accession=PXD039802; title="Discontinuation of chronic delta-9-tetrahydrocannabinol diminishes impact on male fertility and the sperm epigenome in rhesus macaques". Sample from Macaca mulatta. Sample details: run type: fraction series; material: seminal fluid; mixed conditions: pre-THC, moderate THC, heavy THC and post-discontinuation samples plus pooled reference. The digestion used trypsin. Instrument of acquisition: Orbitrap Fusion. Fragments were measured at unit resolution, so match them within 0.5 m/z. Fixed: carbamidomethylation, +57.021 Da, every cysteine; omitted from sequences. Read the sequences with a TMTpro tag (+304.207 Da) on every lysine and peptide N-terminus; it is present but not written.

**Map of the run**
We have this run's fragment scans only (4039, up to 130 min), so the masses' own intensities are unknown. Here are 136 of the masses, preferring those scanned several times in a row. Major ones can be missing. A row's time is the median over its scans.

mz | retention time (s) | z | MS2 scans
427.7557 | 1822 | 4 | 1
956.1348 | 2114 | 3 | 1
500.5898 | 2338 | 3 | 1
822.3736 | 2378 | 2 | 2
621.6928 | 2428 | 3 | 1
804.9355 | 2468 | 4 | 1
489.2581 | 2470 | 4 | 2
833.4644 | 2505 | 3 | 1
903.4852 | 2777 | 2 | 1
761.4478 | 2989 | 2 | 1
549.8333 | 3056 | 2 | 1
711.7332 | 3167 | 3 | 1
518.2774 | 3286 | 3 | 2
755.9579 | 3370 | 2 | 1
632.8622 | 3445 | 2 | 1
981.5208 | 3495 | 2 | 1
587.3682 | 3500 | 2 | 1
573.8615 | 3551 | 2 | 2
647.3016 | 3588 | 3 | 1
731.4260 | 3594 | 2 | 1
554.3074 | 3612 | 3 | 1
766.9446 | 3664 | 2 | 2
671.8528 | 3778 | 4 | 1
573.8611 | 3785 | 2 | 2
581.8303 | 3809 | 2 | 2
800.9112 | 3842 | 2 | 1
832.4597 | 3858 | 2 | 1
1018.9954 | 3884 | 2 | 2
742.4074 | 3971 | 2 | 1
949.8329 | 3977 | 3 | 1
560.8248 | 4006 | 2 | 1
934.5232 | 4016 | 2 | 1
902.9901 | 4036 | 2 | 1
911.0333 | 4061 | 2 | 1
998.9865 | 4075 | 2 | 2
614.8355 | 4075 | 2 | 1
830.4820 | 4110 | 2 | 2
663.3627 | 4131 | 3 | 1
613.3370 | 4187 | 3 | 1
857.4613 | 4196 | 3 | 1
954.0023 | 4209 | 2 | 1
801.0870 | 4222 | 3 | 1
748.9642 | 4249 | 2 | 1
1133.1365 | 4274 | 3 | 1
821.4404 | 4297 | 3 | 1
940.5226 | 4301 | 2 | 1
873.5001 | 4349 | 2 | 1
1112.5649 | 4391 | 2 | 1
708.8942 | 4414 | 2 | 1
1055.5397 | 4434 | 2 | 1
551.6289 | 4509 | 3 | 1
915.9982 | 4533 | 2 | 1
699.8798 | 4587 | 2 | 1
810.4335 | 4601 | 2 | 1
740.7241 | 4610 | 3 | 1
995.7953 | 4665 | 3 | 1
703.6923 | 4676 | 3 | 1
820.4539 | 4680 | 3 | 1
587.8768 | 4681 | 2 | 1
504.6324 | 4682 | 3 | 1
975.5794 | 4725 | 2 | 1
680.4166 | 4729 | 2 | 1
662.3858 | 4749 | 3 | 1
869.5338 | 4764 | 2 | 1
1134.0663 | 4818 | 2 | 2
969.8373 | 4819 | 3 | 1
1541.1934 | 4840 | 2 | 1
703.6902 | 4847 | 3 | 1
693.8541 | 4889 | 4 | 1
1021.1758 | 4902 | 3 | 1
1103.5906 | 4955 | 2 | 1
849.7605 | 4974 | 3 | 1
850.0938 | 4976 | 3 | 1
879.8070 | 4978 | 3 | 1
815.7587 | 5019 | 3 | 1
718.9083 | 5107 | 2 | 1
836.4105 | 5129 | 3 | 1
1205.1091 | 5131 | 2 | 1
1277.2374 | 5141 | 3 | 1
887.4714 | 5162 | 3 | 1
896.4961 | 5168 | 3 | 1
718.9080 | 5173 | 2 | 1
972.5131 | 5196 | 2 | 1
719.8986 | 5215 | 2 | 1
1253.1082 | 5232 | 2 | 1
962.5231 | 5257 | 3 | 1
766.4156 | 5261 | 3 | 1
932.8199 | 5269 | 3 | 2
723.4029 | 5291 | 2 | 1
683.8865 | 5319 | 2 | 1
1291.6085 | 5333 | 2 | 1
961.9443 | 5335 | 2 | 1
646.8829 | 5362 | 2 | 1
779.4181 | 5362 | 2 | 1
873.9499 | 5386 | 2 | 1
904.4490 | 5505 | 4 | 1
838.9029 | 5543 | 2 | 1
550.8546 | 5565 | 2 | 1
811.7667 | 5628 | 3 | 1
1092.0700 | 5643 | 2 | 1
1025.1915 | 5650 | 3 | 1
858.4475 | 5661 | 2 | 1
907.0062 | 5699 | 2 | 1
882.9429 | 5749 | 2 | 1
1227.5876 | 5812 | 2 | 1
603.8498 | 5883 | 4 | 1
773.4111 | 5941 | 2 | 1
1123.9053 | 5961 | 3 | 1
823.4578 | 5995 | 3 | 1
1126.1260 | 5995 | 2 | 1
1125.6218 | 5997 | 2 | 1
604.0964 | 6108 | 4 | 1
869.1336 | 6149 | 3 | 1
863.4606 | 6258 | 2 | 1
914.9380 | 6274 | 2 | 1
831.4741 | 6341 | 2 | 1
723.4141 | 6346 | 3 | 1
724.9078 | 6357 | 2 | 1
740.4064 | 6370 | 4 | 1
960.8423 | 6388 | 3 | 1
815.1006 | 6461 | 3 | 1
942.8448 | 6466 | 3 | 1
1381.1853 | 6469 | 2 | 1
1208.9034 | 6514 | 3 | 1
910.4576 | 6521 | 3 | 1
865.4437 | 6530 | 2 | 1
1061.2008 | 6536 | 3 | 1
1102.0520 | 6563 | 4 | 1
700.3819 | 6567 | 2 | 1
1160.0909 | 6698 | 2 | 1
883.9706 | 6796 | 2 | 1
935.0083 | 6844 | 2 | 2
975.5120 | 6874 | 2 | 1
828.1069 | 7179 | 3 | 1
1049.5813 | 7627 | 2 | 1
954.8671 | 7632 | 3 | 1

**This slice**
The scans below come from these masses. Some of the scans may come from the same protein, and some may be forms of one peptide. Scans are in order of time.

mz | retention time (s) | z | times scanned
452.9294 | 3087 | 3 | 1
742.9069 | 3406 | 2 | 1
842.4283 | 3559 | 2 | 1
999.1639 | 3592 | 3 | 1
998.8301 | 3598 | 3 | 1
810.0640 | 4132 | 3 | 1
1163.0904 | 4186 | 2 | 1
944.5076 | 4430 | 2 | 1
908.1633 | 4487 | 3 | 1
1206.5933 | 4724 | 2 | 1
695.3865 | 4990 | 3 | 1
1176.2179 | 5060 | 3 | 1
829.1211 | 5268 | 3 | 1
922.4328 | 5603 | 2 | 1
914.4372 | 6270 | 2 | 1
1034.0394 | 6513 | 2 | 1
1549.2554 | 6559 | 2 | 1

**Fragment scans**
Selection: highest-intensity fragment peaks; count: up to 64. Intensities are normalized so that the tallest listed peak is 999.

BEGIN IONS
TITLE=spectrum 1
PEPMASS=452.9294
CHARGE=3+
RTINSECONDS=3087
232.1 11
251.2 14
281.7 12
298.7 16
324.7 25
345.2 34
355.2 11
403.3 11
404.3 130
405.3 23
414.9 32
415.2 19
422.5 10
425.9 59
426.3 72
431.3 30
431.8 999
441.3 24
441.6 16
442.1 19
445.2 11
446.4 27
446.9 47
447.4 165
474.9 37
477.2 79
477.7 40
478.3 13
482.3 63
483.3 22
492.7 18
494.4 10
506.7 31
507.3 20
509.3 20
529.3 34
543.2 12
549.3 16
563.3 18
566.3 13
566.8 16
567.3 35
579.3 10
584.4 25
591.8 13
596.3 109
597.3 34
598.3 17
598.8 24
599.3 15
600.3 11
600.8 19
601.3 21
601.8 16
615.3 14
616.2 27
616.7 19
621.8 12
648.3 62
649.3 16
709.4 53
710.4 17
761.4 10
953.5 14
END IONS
Sequence: VPM[+15.9949]INHLGR
Certainty: near certain
From: Alpha-1-antitrypsin (LOC701220, A0A5F8ANV5)
Peak annotations:
ion	m/z
y3	345.2
b1	404.3
b1 isotope	405.3
p-H2O 3+	447.4
y8 2+	477.2
y4	482.3
b6 2+	506.7
y5	596.3
y5 isotope	597.3
b3	648.3
b3 isotope	649.3
y6	709.4
y6 isotope	710.4

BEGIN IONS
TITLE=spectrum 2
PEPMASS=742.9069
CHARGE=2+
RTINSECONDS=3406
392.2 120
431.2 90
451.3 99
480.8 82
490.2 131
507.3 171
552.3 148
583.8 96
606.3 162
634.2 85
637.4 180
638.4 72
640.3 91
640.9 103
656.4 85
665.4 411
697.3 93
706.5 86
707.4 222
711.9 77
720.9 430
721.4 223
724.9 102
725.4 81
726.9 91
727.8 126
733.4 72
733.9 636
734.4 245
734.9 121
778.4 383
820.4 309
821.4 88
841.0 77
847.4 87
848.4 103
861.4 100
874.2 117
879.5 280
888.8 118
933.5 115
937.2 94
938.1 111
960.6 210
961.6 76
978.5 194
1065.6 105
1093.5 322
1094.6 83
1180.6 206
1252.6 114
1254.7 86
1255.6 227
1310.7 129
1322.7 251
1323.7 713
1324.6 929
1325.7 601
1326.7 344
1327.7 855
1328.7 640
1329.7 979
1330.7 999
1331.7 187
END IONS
Sequence: SCILTVSGTSR
Certainty: near certain
From: Progranulin (GRN, F7HAN1)
Peak annotations:
ion	m/z
b1	392.2
y5-NH3	490.2
y5	507.3
b2	552.3
y6	606.3
a3	637.4
b3	665.4
y7	707.4
p-H2O 2+	733.9
b4	778.4
y8	820.4
y8 isotope	821.4
b5-H2O	861.4
b5	879.5
y9	933.5
b6-H2O	960.6
b6-H2O isotope	961.6
b6	978.5
b7	1065.6
y10	1093.5
y10 isotope	1094.6
b10	1310.7

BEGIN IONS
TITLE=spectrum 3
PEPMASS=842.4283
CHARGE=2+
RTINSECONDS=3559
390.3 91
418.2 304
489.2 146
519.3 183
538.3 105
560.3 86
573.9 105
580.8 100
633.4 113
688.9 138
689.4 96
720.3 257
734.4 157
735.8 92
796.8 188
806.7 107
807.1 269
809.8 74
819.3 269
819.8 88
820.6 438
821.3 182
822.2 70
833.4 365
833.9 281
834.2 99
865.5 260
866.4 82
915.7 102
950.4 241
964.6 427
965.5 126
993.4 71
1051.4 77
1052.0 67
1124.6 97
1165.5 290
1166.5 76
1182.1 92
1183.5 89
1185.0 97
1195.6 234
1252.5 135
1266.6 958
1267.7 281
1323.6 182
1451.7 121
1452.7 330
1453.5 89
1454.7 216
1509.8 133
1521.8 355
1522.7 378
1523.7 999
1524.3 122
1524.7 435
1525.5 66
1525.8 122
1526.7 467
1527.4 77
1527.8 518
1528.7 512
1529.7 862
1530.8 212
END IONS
Sequence: LTNTMVCAGAEGR
Certainty: near certain
From: Peptidase S1 domain-containing protein (EGK_10941, A0A8J8YBV7)
Peak annotations:
ion	m/z
a1	390.3
b1	418.2
y5	489.2
b2	519.3
y6	560.3
b3	633.4
y7	720.3
b4	734.4
y8	819.3
p-H2O 2+	833.4
b5	865.5
b5 isotope	866.4
y9	950.4
b6	964.6
b6 isotope	965.5
y10	1051.4
b7	1124.6
y11	1165.5
y11 isotope	1166.5
b8	1195.6
b9	1252.5
y12	1266.6
y12 isotope	1267.7
b10	1323.6
b11	1452.7
b11 isotope	1453.5
b12	1509.8

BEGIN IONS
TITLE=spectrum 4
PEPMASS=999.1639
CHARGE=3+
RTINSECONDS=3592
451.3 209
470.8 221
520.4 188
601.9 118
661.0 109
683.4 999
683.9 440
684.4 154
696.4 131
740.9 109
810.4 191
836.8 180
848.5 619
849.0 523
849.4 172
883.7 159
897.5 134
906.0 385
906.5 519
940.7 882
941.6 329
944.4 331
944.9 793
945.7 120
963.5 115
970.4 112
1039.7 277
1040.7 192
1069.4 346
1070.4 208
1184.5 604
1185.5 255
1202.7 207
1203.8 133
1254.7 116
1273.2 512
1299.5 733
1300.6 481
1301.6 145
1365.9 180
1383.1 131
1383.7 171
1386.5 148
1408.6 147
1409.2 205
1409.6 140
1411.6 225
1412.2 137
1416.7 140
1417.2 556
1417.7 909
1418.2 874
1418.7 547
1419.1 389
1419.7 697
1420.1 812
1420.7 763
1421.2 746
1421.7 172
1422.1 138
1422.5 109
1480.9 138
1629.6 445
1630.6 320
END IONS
Sequence: GCSSNCVDDSQDYYVGKK selected as M+1
Certainty: very likely
From: Snake toxin/toxin-like domain-containing protein (EGK_19311, G7N071)
Peak annotations:
ion	m/z
y1	451.3
y3 2+	470.8
y4 2+	520.4
y5 2+	601.9
y6 2+	683.4
b4	696.4
y7 2+	740.9
b5	810.4
y9 2+	848.5
y2	883.7
y10 2+	906.0
y3	940.7
y3 isotope	941.6
y11 2+	963.5
b6	970.4
y4	1039.7
y4 isotope	1040.7
b7	1069.4
b7 isotope	1070.4
b8	1184.5
b8 isotope	1185.5
y5	1202.7
y5 isotope	1203.8
b9	1299.5
b9 isotope	1300.6
y6	1365.9
b10	1386.5
y7	1480.9
b12	1629.6
b12 isotope	1630.6

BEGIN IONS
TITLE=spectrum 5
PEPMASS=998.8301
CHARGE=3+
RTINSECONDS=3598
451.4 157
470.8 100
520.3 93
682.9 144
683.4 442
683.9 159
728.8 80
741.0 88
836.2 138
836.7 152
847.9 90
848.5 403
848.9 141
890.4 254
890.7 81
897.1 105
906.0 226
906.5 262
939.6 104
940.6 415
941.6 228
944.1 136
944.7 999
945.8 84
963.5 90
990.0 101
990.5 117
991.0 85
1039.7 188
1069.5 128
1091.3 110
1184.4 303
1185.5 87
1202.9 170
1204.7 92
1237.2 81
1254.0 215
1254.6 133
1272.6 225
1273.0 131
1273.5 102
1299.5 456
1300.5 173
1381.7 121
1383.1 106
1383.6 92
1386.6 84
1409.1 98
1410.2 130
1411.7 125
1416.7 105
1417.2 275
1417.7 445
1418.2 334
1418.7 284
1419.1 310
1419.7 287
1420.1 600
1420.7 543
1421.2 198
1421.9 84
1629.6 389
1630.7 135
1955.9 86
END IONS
Sequence: GCSSNCVDDSQDYYVGKK
Certainty: near certain
From: Snake toxin/toxin-like domain-containing protein (EGK_19311, G7N071)
Peak annotations:
ion	m/z
y1	451.4
y3 2+	470.8
y4 2+	520.3
y6 2+	683.4
y7 2+	741.0
y9 2+	848.5
b13 2+ or y10-H2O 2+	897.1
y10 2+	906.5
y3	940.6
y3 isotope	941.6
y11 2+	963.5
y4	1039.7
b7	1069.5
b8	1184.4
b8 isotope	1185.5
y5	1202.9
y16 2+	1237.2
b17 2+	1272.6
b9	1299.5
b9 isotope	1300.5
b10	1386.6
b12	1629.6
b12 isotope	1630.7
b14	1955.9

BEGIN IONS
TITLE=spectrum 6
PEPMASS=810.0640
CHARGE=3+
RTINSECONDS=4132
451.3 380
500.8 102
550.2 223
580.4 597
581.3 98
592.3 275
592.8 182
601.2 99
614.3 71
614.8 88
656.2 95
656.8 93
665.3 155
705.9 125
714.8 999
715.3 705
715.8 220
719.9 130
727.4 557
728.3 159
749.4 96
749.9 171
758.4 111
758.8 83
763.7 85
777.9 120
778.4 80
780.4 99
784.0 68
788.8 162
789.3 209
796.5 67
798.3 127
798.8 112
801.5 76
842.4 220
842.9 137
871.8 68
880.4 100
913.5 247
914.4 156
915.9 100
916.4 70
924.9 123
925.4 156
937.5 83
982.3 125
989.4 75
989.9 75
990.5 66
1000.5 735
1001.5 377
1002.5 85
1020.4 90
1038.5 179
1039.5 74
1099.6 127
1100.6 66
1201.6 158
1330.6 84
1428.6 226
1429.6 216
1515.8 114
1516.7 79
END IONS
Sequence: GTCEQGTYQVSWM[+15.9949]EK
Certainty: near certain
From: Progranulin (GRN, F7HAN1)
Peak annotations:
ion	m/z
y1	451.3
y5 2+	500.8
y2	580.4
y2 isotope	581.3
b8-H2O 2+	592.3
b8 2+	601.2
y7 2+	614.8
b9 2+	665.3
b10-H2O 2+	705.9
b10 2+	714.8
y3	727.4
y3 isotope	728.3
b11-H2O 2+	749.4
b11 2+	758.4
b12-H2O 2+	842.4
b5	880.4
y4	913.5
y4 isotope	914.4
b13-H2O 2+	915.9
b13 2+	925.4
b6	937.5
b14 2+	989.4
y5	1000.5
y5 isotope	1001.5
b7	1038.5
b7 isotope	1039.5
y6	1099.6
y6 isotope	1100.6
b8	1201.6
b10	1428.6
b10 isotope	1429.6
b11	1515.8
b11 isotope	1516.7

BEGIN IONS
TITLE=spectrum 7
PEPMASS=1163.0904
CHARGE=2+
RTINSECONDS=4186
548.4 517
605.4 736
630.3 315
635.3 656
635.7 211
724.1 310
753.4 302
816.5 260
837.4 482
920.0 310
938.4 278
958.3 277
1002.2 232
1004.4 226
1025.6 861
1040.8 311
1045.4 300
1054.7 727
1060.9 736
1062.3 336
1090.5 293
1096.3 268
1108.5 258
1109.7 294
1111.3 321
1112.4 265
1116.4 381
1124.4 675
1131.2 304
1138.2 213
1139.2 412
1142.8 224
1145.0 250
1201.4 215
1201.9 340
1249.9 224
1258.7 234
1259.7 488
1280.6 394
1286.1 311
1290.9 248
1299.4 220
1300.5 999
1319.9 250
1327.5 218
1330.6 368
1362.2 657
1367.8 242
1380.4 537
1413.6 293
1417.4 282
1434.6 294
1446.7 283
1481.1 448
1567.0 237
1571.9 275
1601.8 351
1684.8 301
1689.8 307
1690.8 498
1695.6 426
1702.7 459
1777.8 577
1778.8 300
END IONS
Sequence: SQDCYSGVVSTTMGPK
Certainty: near certain
From: Phospholipase A2 inhibitor and LY6/PLAUR domain containing (PINLYP, A0A1D5R1U0)
Peak annotations:
ion	m/z
y2	548.4
y3	605.4
b3	635.3
y5	837.4
y6	938.4
b5	958.3
y7	1025.6
b6	1045.4
y8	1124.4
b8	1201.4
y10	1280.6
b9	1300.5
y11	1367.8
y13	1690.8
b14	1777.8
b14 isotope	1778.8

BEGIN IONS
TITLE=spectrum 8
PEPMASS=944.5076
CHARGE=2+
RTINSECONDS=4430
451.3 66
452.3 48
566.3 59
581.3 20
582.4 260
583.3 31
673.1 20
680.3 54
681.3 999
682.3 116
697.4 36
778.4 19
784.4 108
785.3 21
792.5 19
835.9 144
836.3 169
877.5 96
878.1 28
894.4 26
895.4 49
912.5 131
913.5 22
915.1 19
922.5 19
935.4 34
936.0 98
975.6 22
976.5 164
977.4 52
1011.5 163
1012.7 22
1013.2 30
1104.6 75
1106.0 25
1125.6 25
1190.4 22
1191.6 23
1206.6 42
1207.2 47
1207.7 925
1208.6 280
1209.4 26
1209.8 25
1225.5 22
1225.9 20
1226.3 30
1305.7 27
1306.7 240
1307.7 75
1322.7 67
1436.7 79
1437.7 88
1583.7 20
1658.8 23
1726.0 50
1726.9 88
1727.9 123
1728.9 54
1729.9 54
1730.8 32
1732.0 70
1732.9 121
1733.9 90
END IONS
Sequence: FNDPVVQSDMK
Certainty: near certain
From: Heat shock 70 kDa protein 1-like (HSPA1L, F7CZ86)
Peak annotations:
ion	m/z
y1	451.3
b1	452.3
b2	566.3
y2	582.4
y2 isotope	583.3
y3-NH3	680.3
b3	681.3
b3 isotope	682.3
y3	697.4
b4	778.4
y4	784.4
y4 isotope	785.3
b5	877.5
y5-NH3	895.4
y5	912.5
y5 isotope	913.5
b6	976.5
b6 isotope	977.4
y6	1011.5
b7	1104.6
b8	1191.6
y8	1207.7
y8 isotope	1208.6
y9-NH3	1305.7
b9	1306.7
b9 isotope	1307.7
y9	1322.7
y10	1436.7
b10	1437.7

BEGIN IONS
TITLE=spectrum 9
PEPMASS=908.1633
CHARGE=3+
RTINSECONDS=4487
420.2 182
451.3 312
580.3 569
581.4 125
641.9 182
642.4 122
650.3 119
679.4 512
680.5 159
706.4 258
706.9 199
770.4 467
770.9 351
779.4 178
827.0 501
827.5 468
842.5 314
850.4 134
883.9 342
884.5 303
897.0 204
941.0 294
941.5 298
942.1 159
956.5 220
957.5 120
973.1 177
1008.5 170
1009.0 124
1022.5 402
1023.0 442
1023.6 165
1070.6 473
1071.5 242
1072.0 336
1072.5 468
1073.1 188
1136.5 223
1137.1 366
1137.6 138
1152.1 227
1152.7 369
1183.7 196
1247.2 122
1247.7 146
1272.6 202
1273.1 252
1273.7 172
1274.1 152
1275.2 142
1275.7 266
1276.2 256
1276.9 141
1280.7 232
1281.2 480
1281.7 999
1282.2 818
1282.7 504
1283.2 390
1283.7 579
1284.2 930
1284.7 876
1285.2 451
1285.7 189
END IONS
Sequence: DTEEAKEQINNYVEK
Certainty: near certain
From: Alpha-1-antitrypsin (LOC701220, A0A5F8ANV5)
Peak annotations:
ion	m/z
b1	420.2
y1	451.3
y2	580.3
y2 isotope	581.4
b6 2+	641.9
b3	650.3
y3	679.4
y3 isotope	680.5
b7 2+	706.4
b8 2+	770.4
b4	779.4
b9 2+	827.0
y4	842.5
b5	850.4
b10 2+	883.9
b11 2+	941.5
y5	956.5
y5 isotope	957.5
b12 2+	1023.0
y6	1070.6
y6 isotope	1071.5
b13 2+	1072.5
b14 2+	1136.5
y14 2+	1152.1
y7	1183.7

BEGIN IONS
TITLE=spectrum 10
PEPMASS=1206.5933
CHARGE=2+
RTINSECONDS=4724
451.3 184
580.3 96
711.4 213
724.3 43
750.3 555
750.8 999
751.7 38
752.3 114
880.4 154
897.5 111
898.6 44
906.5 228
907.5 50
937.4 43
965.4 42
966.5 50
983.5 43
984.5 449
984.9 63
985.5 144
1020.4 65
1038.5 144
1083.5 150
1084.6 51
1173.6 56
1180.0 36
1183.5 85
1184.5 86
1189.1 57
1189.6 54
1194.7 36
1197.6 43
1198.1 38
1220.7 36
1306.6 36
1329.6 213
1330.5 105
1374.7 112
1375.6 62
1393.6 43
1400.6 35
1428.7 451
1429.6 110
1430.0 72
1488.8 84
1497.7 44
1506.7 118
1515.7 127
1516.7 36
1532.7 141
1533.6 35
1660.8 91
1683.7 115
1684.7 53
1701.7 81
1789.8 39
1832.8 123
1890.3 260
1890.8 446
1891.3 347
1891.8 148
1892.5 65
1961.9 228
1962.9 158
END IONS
Against scan 6, this peptide measures about 16.00 Da lighter. The peaks in common include scan 6's b5, b6, b7, b10, b11, y1 and y2. Moved by the same mass: scan 6's y3 to 711.4, y4 to 897.5, y5 to 984.5, y6 to 1083.5.
Sequence: GTCEQGTYQVSWMEK
Certainty: near certain
From: Progranulin (GRN, F7HAN1)
Peak annotations:
ion	m/z
y1	451.3
y2	580.3
y3	711.4
a4	724.3
b4	752.3
b5	880.4
y4	897.5
y4 isotope	898.6
b6	937.4
y5	984.5
b7-H2O	1020.4
b7	1038.5
y6	1083.5
y6 isotope	1084.6
a8	1173.6
b8-H2O	1183.5
b8-NH3	1184.5
y7-NH3	1194.7
p-H2O 2+	1197.6
b9	1329.6
b9 isotope	1330.5
y8	1374.7
y8 isotope	1375.6
a10	1400.6
b10	1428.7
b10 isotope	1429.6
b11-H2O	1497.7
b11	1515.7
b11 isotope	1516.7
y10	1532.7
y10 isotope	1533.6
y11	1660.8
b12-H2O	1683.7
b12	1701.7
y12	1789.8
b13	1832.8
b14	1961.9
b14 isotope	1962.9

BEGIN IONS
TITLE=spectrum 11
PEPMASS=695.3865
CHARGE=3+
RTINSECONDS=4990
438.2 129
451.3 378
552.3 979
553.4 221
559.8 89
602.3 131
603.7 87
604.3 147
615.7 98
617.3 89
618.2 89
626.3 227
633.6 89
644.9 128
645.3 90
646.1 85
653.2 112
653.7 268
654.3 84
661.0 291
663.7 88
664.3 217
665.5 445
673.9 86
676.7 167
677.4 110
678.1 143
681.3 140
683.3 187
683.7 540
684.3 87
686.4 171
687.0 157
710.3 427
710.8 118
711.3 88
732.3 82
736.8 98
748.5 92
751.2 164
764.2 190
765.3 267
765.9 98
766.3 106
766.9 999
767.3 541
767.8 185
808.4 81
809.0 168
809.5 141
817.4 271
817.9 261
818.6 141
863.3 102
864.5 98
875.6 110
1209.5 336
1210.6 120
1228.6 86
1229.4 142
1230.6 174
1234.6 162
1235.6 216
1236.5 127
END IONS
Sequence: ELEQMCNPIITK
Certainty: very likely
From: Heat shock 70 kDa protein 1-like (HSPA1L, F7CZ86)
Peak annotations:
ion	m/z
y1	451.3
y2	552.3
y2 isotope	553.4
y3	665.5
b9 2+	710.3
b10 2+	766.9
y5	875.6
b7	1209.5
b7 isotope	1210.6

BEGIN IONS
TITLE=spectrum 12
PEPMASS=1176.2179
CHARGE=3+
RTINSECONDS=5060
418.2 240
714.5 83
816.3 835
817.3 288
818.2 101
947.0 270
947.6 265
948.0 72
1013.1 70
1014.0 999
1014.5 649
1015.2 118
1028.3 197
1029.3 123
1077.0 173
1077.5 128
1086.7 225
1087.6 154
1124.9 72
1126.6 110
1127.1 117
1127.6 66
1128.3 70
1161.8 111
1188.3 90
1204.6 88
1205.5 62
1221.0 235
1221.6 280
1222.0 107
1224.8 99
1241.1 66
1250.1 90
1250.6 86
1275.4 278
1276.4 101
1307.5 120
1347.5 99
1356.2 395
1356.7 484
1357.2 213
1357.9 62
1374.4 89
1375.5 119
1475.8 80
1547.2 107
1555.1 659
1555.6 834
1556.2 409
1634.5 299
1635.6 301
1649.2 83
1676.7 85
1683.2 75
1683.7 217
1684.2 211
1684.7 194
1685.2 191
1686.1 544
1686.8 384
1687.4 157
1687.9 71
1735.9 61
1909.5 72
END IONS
Sequence: LPAQTVGDVKCDMEVSCPDGYTCCR
Certainty: near certain
From: Progranulin (GRN, F7HAN1)
Peak annotations:
ion	m/z
b1	418.2
b4	714.5
y6	816.3
y6 isotope	817.3
b12 2+	947.0
y8	1028.3
y8 isotope	1029.3
b14 2+	1077.0
b8	1086.7
b8 isotope	1087.6
b15 2+	1127.1
y9	1188.3
y17 2+	1221.0
b17-H2O 2+	1241.1
b17 2+	1250.1
y10	1275.4
y10 isotope	1276.4
y19 2+	1307.5
b19 2+	1356.2
y11	1374.4
b20-H2O 2+	1375.5
y24 2+	1555.6
y13	1634.5
y13 isotope	1635.6
b24 2+	1676.7
y15	1909.5

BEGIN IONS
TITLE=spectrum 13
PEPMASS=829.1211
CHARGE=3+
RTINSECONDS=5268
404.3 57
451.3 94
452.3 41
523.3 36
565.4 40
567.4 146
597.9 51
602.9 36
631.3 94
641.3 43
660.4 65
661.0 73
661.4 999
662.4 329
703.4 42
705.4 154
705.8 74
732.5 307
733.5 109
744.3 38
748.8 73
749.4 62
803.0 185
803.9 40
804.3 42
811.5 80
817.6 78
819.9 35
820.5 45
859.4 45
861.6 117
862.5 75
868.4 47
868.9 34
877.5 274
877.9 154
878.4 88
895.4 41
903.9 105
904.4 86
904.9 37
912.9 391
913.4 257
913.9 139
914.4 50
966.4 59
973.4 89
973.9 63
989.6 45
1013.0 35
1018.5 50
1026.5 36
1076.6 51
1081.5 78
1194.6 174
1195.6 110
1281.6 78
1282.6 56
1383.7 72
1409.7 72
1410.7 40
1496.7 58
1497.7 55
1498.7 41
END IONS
Sequence: IFSNEADLSGASQEAPLK
Certainty: near certain
From: Alpha-1-antitrypsin (LOC701220, A0A5F8ANV5)
Peak annotations:
ion	m/z
y1	451.3
b2	565.4
y9 2+	602.9
y3	661.4
y3 isotope	662.4
b11 2+	705.4
y4	732.5
y4 isotope	733.5
b12 2+	748.8
y5	861.6
y5 isotope	862.5
b14-H2O 2+	868.4
b14 2+	877.9
b5	895.4
b15-H2O 2+	903.9
b15 2+	912.9
b6	966.4
y6	989.6
y7	1076.6
b7	1081.5
b8	1194.6
b8 isotope	1195.6
b9	1281.6
b9 isotope	1282.6
b11	1409.7
b11 isotope	1410.7
b12	1496.7
b12 isotope	1497.7

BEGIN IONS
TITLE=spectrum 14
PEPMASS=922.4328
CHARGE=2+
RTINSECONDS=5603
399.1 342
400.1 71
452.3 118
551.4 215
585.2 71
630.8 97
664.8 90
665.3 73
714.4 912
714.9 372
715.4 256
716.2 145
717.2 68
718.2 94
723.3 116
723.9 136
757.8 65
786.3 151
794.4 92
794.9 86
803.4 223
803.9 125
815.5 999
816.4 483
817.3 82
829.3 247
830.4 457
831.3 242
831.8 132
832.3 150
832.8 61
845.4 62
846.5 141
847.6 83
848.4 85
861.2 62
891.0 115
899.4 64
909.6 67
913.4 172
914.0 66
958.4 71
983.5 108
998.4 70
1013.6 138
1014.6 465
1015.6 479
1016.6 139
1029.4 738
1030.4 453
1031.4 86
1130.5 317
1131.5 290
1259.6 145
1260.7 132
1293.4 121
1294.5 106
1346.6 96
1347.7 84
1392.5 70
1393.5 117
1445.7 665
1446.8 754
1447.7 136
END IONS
Sequence: FVYTPAM[+15.9949]ESVCGY
Certainty: near certain
From: Metalloproteinase inhibitor 1 (TIMP1, Q95KL9)
Peak annotations:
ion	m/z
y3	399.1
y3 isotope	400.1
b1	452.3
b2	551.4
y5	585.2
b3	714.4
b4	815.5
b4 isotope	816.4
y7	861.2
p-H2O 2+	913.4
b6	983.5
y9	1029.4
y9 isotope	1030.4
y10	1130.5
b8	1259.6
b8 isotope	1260.7
y11	1293.4
y11 isotope	1294.5
b9	1346.6
b9 isotope	1347.7
y12	1392.5
b10	1445.7

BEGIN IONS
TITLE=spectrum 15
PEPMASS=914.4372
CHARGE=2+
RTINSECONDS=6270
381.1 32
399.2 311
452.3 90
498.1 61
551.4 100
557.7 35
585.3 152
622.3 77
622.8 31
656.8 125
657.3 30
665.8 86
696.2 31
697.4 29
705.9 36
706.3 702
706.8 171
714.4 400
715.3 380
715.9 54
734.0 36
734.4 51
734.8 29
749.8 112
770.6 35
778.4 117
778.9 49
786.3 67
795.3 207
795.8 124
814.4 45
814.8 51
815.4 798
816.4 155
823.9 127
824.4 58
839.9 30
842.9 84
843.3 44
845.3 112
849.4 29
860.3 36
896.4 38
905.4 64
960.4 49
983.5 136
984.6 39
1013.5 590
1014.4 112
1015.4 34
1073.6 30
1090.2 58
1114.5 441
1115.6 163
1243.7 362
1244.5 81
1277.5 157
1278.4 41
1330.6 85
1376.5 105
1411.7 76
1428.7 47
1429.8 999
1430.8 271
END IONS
Relative to scan 14, this peptide measures about 15.99 Da lighter. The peaks in common include that scan's b1, b2, b4, b6, y3 and y5. Moved by the same mass: scan 14's b8 to 1243.7, b9 to 1330.6, b10 to 1429.8, y7 to 845.3, y9 to 1013.5.
Sequence: FVYTPAMESVCGY
Certainty: near certain
From: Metalloproteinase inhibitor 1 (TIMP1, Q95KL9)
Peak annotations:
ion	m/z
y3-H2O	381.1
y3	399.2
b1	452.3
y4	498.1
b2	551.4
y5	585.3
y6 or b3	714.4
b4	815.4
b4 isotope	816.4
y7	845.3
p-H2O 2+	905.4
b6	983.5
b6 isotope	984.6
y9	1013.5
y9 isotope	1014.4
y10	1114.5
y10 isotope	1115.6
b8	1243.7
b8 isotope	1244.5
y11	1277.5
y11 isotope	1278.4
b9	1330.6
y12	1376.5
b10-H2O	1411.7
b10	1429.8
b10 isotope	1430.8

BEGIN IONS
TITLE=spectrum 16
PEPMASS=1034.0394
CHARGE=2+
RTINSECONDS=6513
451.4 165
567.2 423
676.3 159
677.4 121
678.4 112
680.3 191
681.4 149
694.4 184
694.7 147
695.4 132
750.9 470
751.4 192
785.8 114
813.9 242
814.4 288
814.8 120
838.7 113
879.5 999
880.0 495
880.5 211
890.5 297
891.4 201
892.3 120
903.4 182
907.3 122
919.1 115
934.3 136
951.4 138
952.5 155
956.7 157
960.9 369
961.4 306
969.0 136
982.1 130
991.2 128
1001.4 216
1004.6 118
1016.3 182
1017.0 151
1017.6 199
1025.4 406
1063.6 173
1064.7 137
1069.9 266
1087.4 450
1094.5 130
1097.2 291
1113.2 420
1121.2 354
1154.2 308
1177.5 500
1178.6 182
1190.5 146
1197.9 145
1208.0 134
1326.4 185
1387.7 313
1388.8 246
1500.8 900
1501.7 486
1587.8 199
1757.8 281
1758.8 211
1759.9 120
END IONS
Sequence: ELEQVCNPIISGLYQ
Certainty: near certain
From: a variant or close relative of Heat shock 70 kDa protein 1-like (HSPA1L, F7CZ86)
Peak annotations:
ion	m/z
y5	567.2
b3	676.3
y6	680.3
y8	890.5
y8 isotope	891.4
b5	903.4
y9	1004.6
p-H2O 2+	1025.4
b6	1063.6
b6 isotope	1064.7
b7	1177.5
b7 isotope	1178.6
b9	1387.7
b9 isotope	1388.8
b10	1500.8
b10 isotope	1501.7
b11	1587.8
b13	1757.8
b13 isotope	1758.8

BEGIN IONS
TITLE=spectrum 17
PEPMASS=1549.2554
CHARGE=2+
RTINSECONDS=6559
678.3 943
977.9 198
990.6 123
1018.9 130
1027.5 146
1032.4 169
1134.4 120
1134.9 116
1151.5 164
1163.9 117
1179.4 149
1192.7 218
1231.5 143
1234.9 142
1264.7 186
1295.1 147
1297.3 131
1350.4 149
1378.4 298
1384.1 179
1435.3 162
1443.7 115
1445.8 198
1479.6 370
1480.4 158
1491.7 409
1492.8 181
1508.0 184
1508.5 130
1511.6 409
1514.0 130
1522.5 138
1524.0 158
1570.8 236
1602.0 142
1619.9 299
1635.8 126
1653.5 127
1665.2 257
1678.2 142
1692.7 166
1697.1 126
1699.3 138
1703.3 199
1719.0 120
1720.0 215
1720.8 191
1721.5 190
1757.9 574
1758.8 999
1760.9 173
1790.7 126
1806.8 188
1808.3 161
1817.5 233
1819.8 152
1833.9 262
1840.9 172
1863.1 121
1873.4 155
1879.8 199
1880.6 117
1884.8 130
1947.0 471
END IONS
Sequence: GNLGMNCQQALQTLIQETDPGADYR
Certainty: very likely
From: Golgi apparatus protein 1 (GLG1, A0A1D5Q1M7)
Peak annotations:
ion	m/z
y6	678.3
y10	1151.5
b8	1179.4
y11	1264.7
b11	1491.7
b11 isotope	1492.8
y16	1790.7
b14	1833.9
b15	1947.0

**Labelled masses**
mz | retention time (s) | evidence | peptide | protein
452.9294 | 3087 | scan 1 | VPM[+15.9949]INHLGR | Alpha-1-antitrypsin (A0A5F8ANV5)
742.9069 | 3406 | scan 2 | SCILTVSGTSR | GRN
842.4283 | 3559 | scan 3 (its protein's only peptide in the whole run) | LTNTMVCAGAEGR | Peptidase S1 domain-containing protein (A0A8J8YBV7) (rests on one peptide)
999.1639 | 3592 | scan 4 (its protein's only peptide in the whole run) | GCSSNCVDDSQDYYVGKK selected as M+1 | Snake toxin/toxin-like domain-containing protein (G7N071) (rests on one peptide)
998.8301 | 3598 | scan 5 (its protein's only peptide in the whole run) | GCSSNCVDDSQDYYVGKK | Snake toxin/toxin-like domain-containing protein (G7N071) (rests on one peptide)
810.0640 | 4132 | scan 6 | GTCEQGTYQVSWM[+15.9949]EK | GRN
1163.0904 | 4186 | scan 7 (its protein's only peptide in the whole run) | SQDCYSGVVSTTMGPK | PINLYP (rests on one peptide)
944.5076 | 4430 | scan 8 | FNDPVVQSDMK | HSPA1L
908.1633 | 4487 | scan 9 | DTEEAKEQINNYVEK | Alpha-1-antitrypsin (A0A5F8ANV5)
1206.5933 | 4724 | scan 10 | GTCEQGTYQVSWMEK | GRN
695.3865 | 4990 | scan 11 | ELEQMCNPIITK | HSPA1L
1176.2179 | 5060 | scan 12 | LPAQTVGDVKCDMEVSCPDGYTCCR | GRN
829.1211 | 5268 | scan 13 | IFSNEADLSGASQEAPLK | Alpha-1-antitrypsin (A0A5F8ANV5)
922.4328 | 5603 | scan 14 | FVYTPAM[+15.9949]ESVCGY | TIMP1
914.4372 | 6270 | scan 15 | FVYTPAMESVCGY | TIMP1
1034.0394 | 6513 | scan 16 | ELEQVCNPIISGLYQ | a variant or close relative of HSPA1L
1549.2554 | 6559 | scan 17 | GNLGMNCQQALQTLIQETDPGADYR | GLG1

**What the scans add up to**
- Scans 1, 9 and 13: 3 peptides of Alpha-1-antitrypsin (LOC701220, A0A5F8ANV5). These scans cover residues 174-188, 243-251 and 336-353 of its 419 residues.
- Scans 2, 6, 10 and 12: 3 peptides of Progranulin (GRN, F7HAN1). These scans cover residues 72-82, 274-298 and 333-347 of its 593 residues.
- Scans 8, 11 and 16: 3 peptides of Heat shock 70 kDa protein 1-like (HSPA1L, F7CZ86) or of its close relatives.